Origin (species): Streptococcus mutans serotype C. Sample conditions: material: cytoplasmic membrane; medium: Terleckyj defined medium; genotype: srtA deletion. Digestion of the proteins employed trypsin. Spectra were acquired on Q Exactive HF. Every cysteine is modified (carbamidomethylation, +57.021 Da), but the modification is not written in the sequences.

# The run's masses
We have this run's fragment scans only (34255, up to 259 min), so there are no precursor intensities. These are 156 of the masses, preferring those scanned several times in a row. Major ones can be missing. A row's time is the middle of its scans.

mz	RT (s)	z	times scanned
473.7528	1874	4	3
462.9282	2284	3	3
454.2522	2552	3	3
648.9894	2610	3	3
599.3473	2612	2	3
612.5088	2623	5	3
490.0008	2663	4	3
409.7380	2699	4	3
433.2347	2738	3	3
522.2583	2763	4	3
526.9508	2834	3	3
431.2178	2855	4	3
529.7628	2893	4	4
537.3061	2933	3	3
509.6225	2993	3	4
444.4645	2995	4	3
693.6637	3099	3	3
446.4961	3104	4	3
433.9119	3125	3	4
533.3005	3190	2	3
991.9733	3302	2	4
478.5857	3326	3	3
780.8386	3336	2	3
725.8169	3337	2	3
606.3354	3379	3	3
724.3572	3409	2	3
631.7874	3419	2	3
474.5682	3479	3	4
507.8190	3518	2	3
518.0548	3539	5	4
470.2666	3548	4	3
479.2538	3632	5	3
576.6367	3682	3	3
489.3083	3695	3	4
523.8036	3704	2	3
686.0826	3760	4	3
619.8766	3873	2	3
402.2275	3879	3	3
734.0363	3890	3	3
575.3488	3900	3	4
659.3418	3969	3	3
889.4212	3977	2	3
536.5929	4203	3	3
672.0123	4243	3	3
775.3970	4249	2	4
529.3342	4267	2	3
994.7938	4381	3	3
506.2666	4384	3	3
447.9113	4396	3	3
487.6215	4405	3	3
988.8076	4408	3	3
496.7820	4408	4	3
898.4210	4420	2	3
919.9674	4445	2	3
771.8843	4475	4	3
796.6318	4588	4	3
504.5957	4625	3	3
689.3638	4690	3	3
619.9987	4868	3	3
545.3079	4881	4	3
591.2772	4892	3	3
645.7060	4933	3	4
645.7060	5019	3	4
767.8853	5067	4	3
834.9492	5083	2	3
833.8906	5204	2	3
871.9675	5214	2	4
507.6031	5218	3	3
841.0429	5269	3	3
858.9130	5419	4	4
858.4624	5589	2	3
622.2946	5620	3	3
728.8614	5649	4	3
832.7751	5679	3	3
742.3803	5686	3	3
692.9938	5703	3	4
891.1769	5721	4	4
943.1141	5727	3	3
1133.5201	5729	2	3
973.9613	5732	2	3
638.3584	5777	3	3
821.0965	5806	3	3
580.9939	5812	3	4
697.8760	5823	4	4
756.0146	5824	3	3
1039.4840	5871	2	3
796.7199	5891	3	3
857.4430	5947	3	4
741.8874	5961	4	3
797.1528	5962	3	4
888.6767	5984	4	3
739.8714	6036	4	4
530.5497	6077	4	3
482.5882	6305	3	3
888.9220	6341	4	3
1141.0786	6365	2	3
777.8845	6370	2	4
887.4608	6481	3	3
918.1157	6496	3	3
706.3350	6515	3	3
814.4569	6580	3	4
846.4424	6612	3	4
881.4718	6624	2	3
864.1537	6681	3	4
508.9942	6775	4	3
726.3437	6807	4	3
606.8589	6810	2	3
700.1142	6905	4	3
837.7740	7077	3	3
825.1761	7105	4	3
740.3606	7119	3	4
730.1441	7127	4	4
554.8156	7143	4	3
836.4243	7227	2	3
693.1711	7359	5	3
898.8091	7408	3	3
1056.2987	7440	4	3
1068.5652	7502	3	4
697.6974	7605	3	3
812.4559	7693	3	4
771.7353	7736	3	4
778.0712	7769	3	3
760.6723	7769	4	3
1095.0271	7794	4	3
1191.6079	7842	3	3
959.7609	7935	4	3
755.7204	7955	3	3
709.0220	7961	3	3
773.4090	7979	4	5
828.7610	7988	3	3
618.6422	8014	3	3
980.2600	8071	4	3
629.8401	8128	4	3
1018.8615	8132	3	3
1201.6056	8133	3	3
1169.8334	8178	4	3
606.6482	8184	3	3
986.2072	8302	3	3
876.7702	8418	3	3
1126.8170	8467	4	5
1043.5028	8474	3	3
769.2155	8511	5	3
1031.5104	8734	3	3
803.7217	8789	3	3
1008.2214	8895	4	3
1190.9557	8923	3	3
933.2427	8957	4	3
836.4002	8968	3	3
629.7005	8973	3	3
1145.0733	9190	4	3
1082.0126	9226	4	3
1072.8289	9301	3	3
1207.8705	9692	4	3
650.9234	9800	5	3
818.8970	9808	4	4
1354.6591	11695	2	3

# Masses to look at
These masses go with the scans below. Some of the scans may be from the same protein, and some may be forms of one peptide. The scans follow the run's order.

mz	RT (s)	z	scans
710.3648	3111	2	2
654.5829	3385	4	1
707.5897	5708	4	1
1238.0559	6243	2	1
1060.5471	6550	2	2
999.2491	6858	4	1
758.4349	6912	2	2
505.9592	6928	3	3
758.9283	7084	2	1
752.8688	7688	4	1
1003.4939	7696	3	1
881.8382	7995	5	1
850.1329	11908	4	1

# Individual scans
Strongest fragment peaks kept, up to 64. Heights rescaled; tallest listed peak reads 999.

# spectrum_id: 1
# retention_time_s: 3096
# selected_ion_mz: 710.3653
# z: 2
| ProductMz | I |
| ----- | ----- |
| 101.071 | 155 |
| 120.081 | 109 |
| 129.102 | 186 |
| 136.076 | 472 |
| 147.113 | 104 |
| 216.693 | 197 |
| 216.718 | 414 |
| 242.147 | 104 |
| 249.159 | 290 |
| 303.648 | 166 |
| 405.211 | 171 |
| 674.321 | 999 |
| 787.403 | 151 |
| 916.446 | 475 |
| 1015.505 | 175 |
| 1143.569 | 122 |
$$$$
What each peak is: 101.071 -> immonium Q, 136.076 -> immonium Y, 242.147 -> internal-IQ, 249.159 -> a2, 405.211 -> b3, 674.321 -> y7, 787.403 -> y8, 916.446 -> y9, 1015.505 -> y10, 1143.569 -> y11
First choice: YIQVEIPSGSGNR (probable, 90%)
From: Endolytic murein transglycosylase (mltG, Q8DSP6)

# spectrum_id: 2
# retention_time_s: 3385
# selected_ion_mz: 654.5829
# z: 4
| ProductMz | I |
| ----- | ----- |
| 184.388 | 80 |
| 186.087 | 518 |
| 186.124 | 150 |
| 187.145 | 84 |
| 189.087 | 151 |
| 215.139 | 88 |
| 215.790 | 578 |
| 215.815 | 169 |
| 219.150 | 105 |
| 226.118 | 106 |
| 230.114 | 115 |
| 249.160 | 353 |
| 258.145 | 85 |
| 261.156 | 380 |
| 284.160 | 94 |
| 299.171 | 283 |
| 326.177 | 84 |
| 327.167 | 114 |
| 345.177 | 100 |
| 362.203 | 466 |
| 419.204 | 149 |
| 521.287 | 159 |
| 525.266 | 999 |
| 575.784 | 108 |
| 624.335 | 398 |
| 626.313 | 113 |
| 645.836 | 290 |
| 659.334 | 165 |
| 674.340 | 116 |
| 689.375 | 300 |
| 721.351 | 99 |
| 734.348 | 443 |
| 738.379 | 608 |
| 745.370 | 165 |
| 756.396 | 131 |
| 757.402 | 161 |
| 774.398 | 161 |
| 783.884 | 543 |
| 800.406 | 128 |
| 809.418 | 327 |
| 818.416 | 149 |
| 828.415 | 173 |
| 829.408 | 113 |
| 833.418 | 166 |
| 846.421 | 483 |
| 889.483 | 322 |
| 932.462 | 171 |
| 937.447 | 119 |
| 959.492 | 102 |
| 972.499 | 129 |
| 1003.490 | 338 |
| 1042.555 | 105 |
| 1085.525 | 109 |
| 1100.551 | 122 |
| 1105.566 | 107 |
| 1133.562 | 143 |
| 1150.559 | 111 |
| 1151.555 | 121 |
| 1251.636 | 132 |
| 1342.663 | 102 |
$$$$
What each peak is: 189.087 -> b2, 261.156 -> y2, 284.160 -> b3-18, 345.177 -> y3-17, 362.203 -> y3, 525.266 -> y4, 624.335 -> y5, 674.340 -> b6, 721.351 -> y6-17, 738.379 -> y6, 745.370 -> b7, 800.406 -> b15-18^2+, 809.418 -> b15^2+, 828.415 -> b8-18, 846.421 -> b8, 1085.525 -> y9
First choice: TSLKEDATINTKIDSPYNVYTNK (confident, 99%)
From: Endolytic murein transglycosylase (mltG, Q8DSP6)
Apparently also in the isolation window: ANLVVSETFANEGPTMKR/3 at m/z 655.33, with 186.087 -> b2, 299.171 -> b3, 689.375 -> y6, 818.416 -> y7, 932.462 -> y8, 1150.559 -> y10

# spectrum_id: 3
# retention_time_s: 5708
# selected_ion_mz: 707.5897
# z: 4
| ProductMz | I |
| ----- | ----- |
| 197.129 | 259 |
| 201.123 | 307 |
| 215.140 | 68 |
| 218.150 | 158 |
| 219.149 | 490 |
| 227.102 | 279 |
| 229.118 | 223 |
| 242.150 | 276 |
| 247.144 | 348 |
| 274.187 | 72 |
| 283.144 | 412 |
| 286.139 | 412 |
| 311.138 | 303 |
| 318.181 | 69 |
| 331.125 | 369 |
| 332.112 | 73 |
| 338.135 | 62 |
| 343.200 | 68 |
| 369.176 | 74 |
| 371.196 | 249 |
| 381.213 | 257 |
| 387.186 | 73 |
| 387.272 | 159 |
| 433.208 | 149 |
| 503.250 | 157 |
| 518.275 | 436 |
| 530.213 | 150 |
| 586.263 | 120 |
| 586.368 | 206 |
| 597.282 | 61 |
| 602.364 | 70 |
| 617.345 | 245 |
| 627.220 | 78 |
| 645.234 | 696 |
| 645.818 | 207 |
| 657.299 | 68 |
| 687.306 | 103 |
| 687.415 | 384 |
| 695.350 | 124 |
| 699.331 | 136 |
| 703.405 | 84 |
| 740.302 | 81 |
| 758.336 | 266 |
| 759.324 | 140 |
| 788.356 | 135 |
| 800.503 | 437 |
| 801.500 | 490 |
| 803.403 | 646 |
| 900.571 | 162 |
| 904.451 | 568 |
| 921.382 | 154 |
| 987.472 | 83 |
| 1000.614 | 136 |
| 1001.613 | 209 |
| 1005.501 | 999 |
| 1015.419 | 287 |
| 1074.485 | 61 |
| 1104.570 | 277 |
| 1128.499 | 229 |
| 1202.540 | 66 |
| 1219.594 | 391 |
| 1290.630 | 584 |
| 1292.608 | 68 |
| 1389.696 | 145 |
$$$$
What each peak is: 201.123 -> y2-17, 218.150 -> y2, 219.149 -> internal-FV-28, 227.102 -> internal-EP, 229.118 -> internal-VE, 242.150 -> b3, 247.144 -> internal-FV, 283.144 -> internal-YF-28, 286.139 -> internal-VAD, 311.138 -> internal-YF, 318.181 -> internal-FVA, 343.200 -> a4, 371.196 -> b4, 381.213 -> y3, 387.186 -> internal-ADVT, 433.208 -> internal-FVAD, 503.250 -> y9^2+, 518.275 -> y4, 530.213 -> internal-PESTD, 597.282 -> b6, 617.345 -> y5, 645.234 -> internal-PESTDD, 645.818 -> y12^2+, 695.350 -> y13^2+, 803.403 -> y7, 904.451 -> y8, 1005.501 -> y9, 1015.419 -> b10, 1104.570 -> y10, 1128.499 -> b11, 1219.594 -> y11, 1290.630 -> y12, 1389.696 -> y13
First choice: AAVEPESTDDLYFVADVTTGEVHYAK (confident, 99%)
From: Endolytic murein transglycosylase (mltG, Q8DSP6)
Apparently also in the isolation window: TNDIAGDGTTTATVLTQAIVR/3 at m/z 706.71, with 274.187 -> y2, 331.125 -> b3, 387.272 -> y3, 586.368 -> y5, 687.415 -> y6, 800.503 -> y7, 1000.614 -> y9

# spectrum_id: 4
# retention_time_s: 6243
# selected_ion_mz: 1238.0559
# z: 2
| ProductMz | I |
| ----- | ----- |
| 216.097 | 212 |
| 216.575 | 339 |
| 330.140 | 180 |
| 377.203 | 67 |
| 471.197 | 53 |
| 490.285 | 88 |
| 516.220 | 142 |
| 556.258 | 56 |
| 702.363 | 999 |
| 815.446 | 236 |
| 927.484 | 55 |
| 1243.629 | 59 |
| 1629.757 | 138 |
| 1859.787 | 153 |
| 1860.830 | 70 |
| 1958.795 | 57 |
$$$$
What each peak is: 216.097 -> b2, 330.140 -> b3, 377.203 -> y3, 490.285 -> y4, 516.220 -> b4, 556.258 -> internal-PDLTE, 702.363 -> y6, 815.446 -> y7, 1243.629 -> y10, 1629.757 -> y14
First choice: TNNWVDDGEAENWQLPDLTEK picked at isotope +1 (probable, 90%)
From: Endolytic murein transglycosylase (mltG, Q8DSP6)

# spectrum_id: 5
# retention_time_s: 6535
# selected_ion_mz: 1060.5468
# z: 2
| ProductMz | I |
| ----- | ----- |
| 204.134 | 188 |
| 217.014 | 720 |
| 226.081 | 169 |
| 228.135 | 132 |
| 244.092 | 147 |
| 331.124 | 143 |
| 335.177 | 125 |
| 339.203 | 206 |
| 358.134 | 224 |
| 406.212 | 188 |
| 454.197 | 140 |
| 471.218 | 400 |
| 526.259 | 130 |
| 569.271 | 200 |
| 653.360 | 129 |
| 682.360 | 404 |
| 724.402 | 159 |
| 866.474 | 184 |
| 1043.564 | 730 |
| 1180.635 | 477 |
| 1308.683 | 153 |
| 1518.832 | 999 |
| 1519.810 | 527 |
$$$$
What each peak is: 204.134 -> y2, 228.135 -> b2, 244.092 -> internal-QD, 335.177 -> y3, 339.203 -> internal-PLQ, 358.134 -> internal-NQD, 406.212 -> y4, 454.197 -> b4-17, 471.218 -> b4, 569.271 -> y5, 653.360 -> internal-PLQSNI, 682.360 -> y6, 866.474 -> y8, 1180.635 -> y11, 1308.683 -> y12, 1518.832 -> y14
First choice: INQDMPLQSNIAILYAMGK (confident, 99%)
From: Endolytic murein transglycosylase (mltG, Q8DSP6)

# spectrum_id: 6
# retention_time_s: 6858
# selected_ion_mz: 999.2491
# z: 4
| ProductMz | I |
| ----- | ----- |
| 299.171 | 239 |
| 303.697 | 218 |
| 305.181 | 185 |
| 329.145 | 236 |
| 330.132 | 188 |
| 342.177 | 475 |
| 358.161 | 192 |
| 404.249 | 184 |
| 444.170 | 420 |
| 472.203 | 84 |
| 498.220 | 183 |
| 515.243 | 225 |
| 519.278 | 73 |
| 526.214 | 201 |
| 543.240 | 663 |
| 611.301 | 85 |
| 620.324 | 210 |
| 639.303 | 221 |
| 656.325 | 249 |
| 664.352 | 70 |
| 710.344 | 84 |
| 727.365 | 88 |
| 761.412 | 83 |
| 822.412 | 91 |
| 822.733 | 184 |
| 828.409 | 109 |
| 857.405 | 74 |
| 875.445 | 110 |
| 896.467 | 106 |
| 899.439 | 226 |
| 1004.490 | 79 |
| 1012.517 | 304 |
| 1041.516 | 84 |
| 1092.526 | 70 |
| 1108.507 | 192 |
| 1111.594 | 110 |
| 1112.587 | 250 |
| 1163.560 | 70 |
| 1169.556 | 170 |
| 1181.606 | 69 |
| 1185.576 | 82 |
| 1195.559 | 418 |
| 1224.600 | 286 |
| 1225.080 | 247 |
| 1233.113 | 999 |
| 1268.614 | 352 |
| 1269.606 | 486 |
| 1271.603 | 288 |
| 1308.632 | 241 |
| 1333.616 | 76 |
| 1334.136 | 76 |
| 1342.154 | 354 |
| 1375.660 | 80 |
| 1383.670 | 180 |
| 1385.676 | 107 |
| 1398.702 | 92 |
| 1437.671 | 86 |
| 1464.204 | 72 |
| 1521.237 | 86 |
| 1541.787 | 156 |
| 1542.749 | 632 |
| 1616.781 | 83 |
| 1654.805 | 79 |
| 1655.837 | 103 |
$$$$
What each peak is: 299.171 -> internal-LAN, 305.181 -> y3, 329.145 -> internal-VDN, 330.132 -> b3, 358.161 -> internal-LDE, 444.170 -> b4, 472.203 -> internal-NLDE, 515.243 -> a5, 526.214 -> b5-17, 543.240 -> b5, 639.303 -> b6-17, 656.325 -> b6, 710.344 -> b7-17, 727.365 -> b7, 761.412 -> y7, 822.412 -> y22^3+, 875.445 -> y8, 1004.490 -> y9, 1224.600 -> y22-17^2+, 1233.113 -> y22^2+, 1268.614 -> y23^2+, 1342.154 -> y24^2+, 1375.660 -> y12, 1398.702 -> y25^2+
First choice: DVDNVLANLDEIFAPGQLNHSDQINEKENSQQITGK (probable, 90%)
From: Endolytic murein transglycosylase (mltG, Q8DSP6)

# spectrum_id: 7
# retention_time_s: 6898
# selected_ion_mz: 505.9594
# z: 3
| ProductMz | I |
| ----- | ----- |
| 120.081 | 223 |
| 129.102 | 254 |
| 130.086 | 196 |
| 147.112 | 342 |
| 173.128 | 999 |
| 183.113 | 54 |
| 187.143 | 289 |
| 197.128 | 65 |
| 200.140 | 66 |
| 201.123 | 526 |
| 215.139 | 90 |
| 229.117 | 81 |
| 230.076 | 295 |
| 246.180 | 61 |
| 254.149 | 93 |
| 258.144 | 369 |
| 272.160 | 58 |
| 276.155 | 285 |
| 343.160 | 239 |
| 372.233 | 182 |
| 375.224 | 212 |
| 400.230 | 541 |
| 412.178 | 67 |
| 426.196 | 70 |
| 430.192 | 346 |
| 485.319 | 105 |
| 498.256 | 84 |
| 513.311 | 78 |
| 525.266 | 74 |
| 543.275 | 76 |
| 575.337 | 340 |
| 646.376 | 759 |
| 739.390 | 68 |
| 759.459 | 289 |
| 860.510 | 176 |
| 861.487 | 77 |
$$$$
What each peak is: 129.102 -> y1-18, 130.086 -> y1-17, 147.112 -> y1, 173.128 -> a2, 183.113 -> b2-18, 187.143 -> internal-LT-28, 197.128 -> internal-LT-18, 201.123 -> b2, 215.139 -> internal-LT, 229.117 -> internal-DI, 230.076 -> internal-ND, 254.149 -> internal-LAS-18, 258.144 -> y2-18, 272.160 -> internal-LAS, 276.155 -> y2, 343.160 -> internal-NDI, 375.224 -> y3, 412.178 -> b4-18, 430.192 -> b4, 525.266 -> b5-18, 543.275 -> b5, 575.337 -> y5, 646.376 -> y6, 739.390 -> b7-18, 759.459 -> y7, 860.510 -> y8
First choice: TVNDILTLASLVEK (confident, 99%)
From: Endolytic murein transglycosylase (mltG, Q8DSP6)

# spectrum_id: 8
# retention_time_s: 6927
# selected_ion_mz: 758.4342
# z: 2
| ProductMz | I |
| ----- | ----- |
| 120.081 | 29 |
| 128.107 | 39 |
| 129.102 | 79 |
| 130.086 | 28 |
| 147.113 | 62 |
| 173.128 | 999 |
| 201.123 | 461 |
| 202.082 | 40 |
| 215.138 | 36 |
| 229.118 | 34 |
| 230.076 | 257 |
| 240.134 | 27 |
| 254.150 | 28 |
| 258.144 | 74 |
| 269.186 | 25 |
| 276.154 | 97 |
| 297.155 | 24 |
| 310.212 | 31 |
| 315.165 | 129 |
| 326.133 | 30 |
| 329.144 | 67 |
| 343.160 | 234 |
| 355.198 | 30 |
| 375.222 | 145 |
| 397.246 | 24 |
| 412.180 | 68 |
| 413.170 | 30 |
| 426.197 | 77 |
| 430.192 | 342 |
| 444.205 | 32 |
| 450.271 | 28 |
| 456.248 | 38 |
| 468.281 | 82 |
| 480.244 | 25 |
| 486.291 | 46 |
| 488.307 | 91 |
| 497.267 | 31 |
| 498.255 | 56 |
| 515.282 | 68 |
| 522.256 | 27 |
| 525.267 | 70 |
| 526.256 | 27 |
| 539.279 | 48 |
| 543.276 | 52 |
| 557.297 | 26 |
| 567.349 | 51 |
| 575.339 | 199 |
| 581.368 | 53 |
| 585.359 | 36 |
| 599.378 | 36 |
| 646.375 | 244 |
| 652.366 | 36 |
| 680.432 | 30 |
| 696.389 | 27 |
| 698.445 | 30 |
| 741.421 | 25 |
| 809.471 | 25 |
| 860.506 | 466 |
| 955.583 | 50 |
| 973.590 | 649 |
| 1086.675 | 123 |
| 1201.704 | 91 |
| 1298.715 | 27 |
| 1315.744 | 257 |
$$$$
Same neutral mass as scan 7, at another charge and at about the same time. The peaks in common include scan 7's b4, b5, y1, y2, y3, y5, y6 and y8.
What each peak is: 129.102 -> y1-18, 130.086 -> y1-17, 147.113 -> y1, 173.128 -> a2, 201.123 -> b2, 202.082 -> internal-ND-28, 215.138 -> internal-LT, 229.118 -> internal-DI, 230.076 -> internal-ND, 258.144 -> y2-18, 276.154 -> y2, 297.155 -> b3-18, 315.165 -> b3, 329.144 -> internal-VND, 343.160 -> internal-NDI, 375.222 -> y3, 412.180 -> b4-18, 413.170 -> b4-17, 430.192 -> b4, 456.248 -> internal-NDIL, 488.307 -> y4, 515.282 -> a5, 525.267 -> b5-18, 543.276 -> b5, 575.339 -> y5, 646.375 -> y6, 860.506 -> y8, 955.583 -> y9-18, 973.590 -> y9, 1086.675 -> y10, 1201.704 -> y11, 1298.715 -> y12-17, 1315.744 -> y12
First choice: TVNDILTLASLVEK (confident, 99%)
From: Endolytic murein transglycosylase (mltG, Q8DSP6)

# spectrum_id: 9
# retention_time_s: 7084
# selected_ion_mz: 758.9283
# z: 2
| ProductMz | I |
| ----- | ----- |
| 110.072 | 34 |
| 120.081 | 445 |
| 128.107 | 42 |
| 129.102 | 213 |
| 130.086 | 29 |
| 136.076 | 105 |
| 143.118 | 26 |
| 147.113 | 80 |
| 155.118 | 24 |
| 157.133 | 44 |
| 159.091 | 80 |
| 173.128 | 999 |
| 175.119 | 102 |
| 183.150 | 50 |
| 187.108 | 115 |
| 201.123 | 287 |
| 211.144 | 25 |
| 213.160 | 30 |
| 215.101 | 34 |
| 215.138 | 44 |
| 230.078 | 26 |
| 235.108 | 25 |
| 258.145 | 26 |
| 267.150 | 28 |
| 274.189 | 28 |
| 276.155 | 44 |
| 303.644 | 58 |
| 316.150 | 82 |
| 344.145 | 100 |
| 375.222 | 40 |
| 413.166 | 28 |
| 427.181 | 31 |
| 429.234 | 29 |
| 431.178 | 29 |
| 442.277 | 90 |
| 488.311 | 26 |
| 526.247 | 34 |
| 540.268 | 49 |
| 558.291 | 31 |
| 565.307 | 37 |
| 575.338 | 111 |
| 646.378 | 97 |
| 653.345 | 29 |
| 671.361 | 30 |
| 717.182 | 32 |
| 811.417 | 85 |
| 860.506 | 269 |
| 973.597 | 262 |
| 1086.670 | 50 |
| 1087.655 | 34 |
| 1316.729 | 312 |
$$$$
Against scan 7, the neutral mass is about 0.99 Da heavier. Shared peaks include scan 7's b2, y1, y2, y3, y5, y6 and y8. Moved by the same mass: that scan's b4 to 431.178.
What each peak is: 129.102 -> y1-18, 130.086 -> y1-17, 147.113 -> y1, 173.128 -> a2, 187.108 -> internal-VN[Deamidated]-28, 201.123 -> b2, 213.160 -> internal-LV, 215.101 -> internal-VN[Deamidated], 215.138 -> internal-LT, 258.145 -> y2-18, 276.155 -> y2, 316.150 -> b3, 344.145 -> internal-N[Deamidated]DI, 375.222 -> y3, 413.166 -> b4-18, 429.234 -> internal-SLVE, 431.178 -> b4, 488.311 -> y4, 526.247 -> b5-18, 575.338 -> y5, 646.378 -> y6, 860.506 -> y8, 973.597 -> y9, 1086.670 -> y10, 1316.729 -> y12
First choice: TVN[Deamidated]DILTLASLVEK (confident, 99%)
From: Endolytic murein transglycosylase (mltG, Q8DSP6)

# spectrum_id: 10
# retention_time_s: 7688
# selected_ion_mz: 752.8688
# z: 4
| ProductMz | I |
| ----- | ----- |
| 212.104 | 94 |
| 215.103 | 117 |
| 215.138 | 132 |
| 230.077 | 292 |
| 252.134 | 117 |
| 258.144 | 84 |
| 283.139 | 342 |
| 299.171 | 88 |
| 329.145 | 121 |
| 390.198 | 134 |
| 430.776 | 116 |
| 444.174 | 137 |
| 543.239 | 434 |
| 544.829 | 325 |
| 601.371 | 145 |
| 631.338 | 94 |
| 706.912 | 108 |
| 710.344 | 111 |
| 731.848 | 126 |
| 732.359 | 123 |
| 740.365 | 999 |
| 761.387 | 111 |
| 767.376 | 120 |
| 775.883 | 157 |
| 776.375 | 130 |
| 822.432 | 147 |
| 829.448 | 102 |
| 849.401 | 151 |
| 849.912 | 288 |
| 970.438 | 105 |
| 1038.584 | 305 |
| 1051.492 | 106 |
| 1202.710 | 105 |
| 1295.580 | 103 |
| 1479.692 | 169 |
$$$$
Compared with scan 6, this peptide measures about 985.52 Da lighter. Shared peaks include scan 6's b4 and b5. Shifted by that mass, divided by the ion's charge: scan 6's y22^2+ to 740.365 (y13^2+ here), y24^2+ to 849.401 (y15^2+ here).
What each peak is: 215.103 -> b2, 230.077 -> internal-DN, 258.144 -> y2-18, 283.139 -> internal-PGQ, 299.171 -> internal-LAN, 329.145 -> internal-VDN, 390.198 -> y3, 444.174 -> b4, 543.239 -> b5, 631.338 -> y5, 710.344 -> b7-17, 731.848 -> y13-17^2+, 740.365 -> y13^2+, 761.387 -> y20^3+, 767.376 -> y14-17^2+, 775.883 -> y14^2+, 849.401 -> y15^2+, 1051.492 -> b10-18, 1479.692 -> y13
First choice: DVDNVLANLDEIFAPGQLNHSDQINEK (probable, 90%)
From: Endolytic murein transglycosylase (mltG, Q8DSP6)

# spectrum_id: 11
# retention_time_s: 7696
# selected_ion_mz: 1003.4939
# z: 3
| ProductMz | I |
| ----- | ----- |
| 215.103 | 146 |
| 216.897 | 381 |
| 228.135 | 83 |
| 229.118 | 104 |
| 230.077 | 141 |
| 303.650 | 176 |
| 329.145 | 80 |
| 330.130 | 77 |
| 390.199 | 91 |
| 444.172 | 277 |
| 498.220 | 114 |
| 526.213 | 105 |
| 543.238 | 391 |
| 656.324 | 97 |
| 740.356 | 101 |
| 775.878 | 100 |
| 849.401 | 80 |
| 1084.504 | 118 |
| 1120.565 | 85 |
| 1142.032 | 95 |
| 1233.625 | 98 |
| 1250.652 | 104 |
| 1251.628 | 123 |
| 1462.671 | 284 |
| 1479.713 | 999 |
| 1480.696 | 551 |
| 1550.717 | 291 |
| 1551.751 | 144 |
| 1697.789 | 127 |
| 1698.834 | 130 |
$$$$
Same neutral mass as scan 10, at another charge and at about the same time. The peaks in common include that scan's b2, b4, b5, y3, y13, y13^2+, y14^2+ and y15^2+.
What each peak is: 215.103 -> b2, 228.135 -> internal-NL, 229.118 -> internal-LD, 230.077 -> internal-DN, 329.145 -> internal-VDN, 330.130 -> b3, 390.199 -> y3, 444.172 -> b4, 526.213 -> b5-17, 543.238 -> b5, 656.324 -> b6, 740.356 -> y13^2+, 775.878 -> y14^2+, 849.401 -> y15^2+, 1084.504 -> y9, 1233.625 -> y22^2+, 1462.671 -> y13-17, 1479.713 -> y13
First choice: DVDNVLANLDEIFAPGQLNHSDQINEK (probable, 90%)
From: Endolytic murein transglycosylase (mltG, Q8DSP6)

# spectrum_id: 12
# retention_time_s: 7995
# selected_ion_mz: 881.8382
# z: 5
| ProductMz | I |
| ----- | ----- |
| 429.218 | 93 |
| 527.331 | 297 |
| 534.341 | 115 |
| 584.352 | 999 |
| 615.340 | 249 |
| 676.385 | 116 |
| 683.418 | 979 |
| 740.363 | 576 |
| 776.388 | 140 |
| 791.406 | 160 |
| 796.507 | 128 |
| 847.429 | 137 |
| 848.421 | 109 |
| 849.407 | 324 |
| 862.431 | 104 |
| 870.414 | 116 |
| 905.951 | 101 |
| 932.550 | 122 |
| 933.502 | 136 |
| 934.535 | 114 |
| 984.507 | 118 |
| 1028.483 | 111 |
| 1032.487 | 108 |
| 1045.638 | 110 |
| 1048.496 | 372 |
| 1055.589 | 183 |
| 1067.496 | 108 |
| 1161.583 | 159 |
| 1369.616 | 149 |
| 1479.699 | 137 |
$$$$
What each peak is: 429.218 -> b4, 740.363 -> y13^2+, 849.407 -> y15^2+, 905.951 -> y16^2+, 1067.496 -> y9-17, 1479.699 -> y13
First choice: TVMPIPEGNITDKDVDNVLANLDEIFAPGQLNHSDQINEK picked at isotope +1 (possible, 40%) / TVMPIPEGNITDKDVDN[Deamidated]VLANLDEIFAPGQLNHSDQINEK (unlikely, 5%) / TVMPIPEGNITDKDVDNVLAN[Deamidated]LDEIFAPGQLNHSDQINEK (unlikely, 5%) / TVMPIPEGN[Deamidated]ITDKDVDNVLANLDEIFAPGQLNHSDQINEK (unlikely, 5%) / something unlisted (possible, 45%)
Either deamidation, or the instrument picked a heavier isotope.
From: Endolytic murein transglycosylase (mltG, Q8DSP6), if the peptide is right

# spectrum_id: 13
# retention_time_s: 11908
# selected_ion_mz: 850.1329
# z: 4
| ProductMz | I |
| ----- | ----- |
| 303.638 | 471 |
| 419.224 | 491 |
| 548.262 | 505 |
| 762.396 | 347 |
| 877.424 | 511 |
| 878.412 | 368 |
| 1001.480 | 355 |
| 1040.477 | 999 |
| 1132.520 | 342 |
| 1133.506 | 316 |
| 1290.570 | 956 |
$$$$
What each peak is: 419.224 -> y4, 548.262 -> y5, 762.396 -> y7, 877.424 -> y8, 1001.480 -> b9, 1040.477 -> y9, 1132.520 -> b10, 1133.506 -> y20^2+, 1290.570 -> y11
First choice: TSIEDLIDNMLAAMDTNMQSYYDTIESQGK (probable, 90%)
From: Endolytic murein transglycosylase (mltG, Q8DSP6)

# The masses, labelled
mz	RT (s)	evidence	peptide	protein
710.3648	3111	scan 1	YIQVEIPSGSGNR	mltG
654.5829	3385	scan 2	TSLKEDATINTKIDSPYNVYTNK	mltG
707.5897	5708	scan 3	AAVEPESTDDLYFVADVTTGEVHYAK	mltG
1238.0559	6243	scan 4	TNNWVDDGEAENWQLPDLTEK picked at isotope +1	mltG
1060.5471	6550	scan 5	INQDMPLQSNIAILYAMGK	mltG
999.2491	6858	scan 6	DVDNVLANLDEIFAPGQLNHSDQINEKENSQQITGK	mltG
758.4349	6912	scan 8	TVNDILTLASLVEK	mltG
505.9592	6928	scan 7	TVNDILTLASLVEK	mltG
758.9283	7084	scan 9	TVN[Deamidated]DILTLASLVEK	mltG
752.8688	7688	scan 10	DVDNVLANLDEIFAPGQLNHSDQINEK	mltG
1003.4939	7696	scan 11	DVDNVLANLDEIFAPGQLNHSDQINEK	mltG
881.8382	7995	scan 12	TVMPIPEGNITDKDVDNVLANLDEIFAPGQLNHSDQINEK picked at isotope +1 (only a guess)	mltG, if the peptide is right
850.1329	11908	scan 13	TSIEDLIDNMLAAMDTNMQSYYDTIESQGK	mltG

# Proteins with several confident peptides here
- Scans 1, 2, 3, 4, 5, 6, 7, 8, 9, 10, 11 and 13: 9 peptides of Endolytic murein transglycosylase (mltG, Q8DSP6). These scans cover residues 56-91, 137-157, 280-292, 442-485, 504-522, 527-549 and 566-591 of its 614 residues. Scan 12 may belong here too.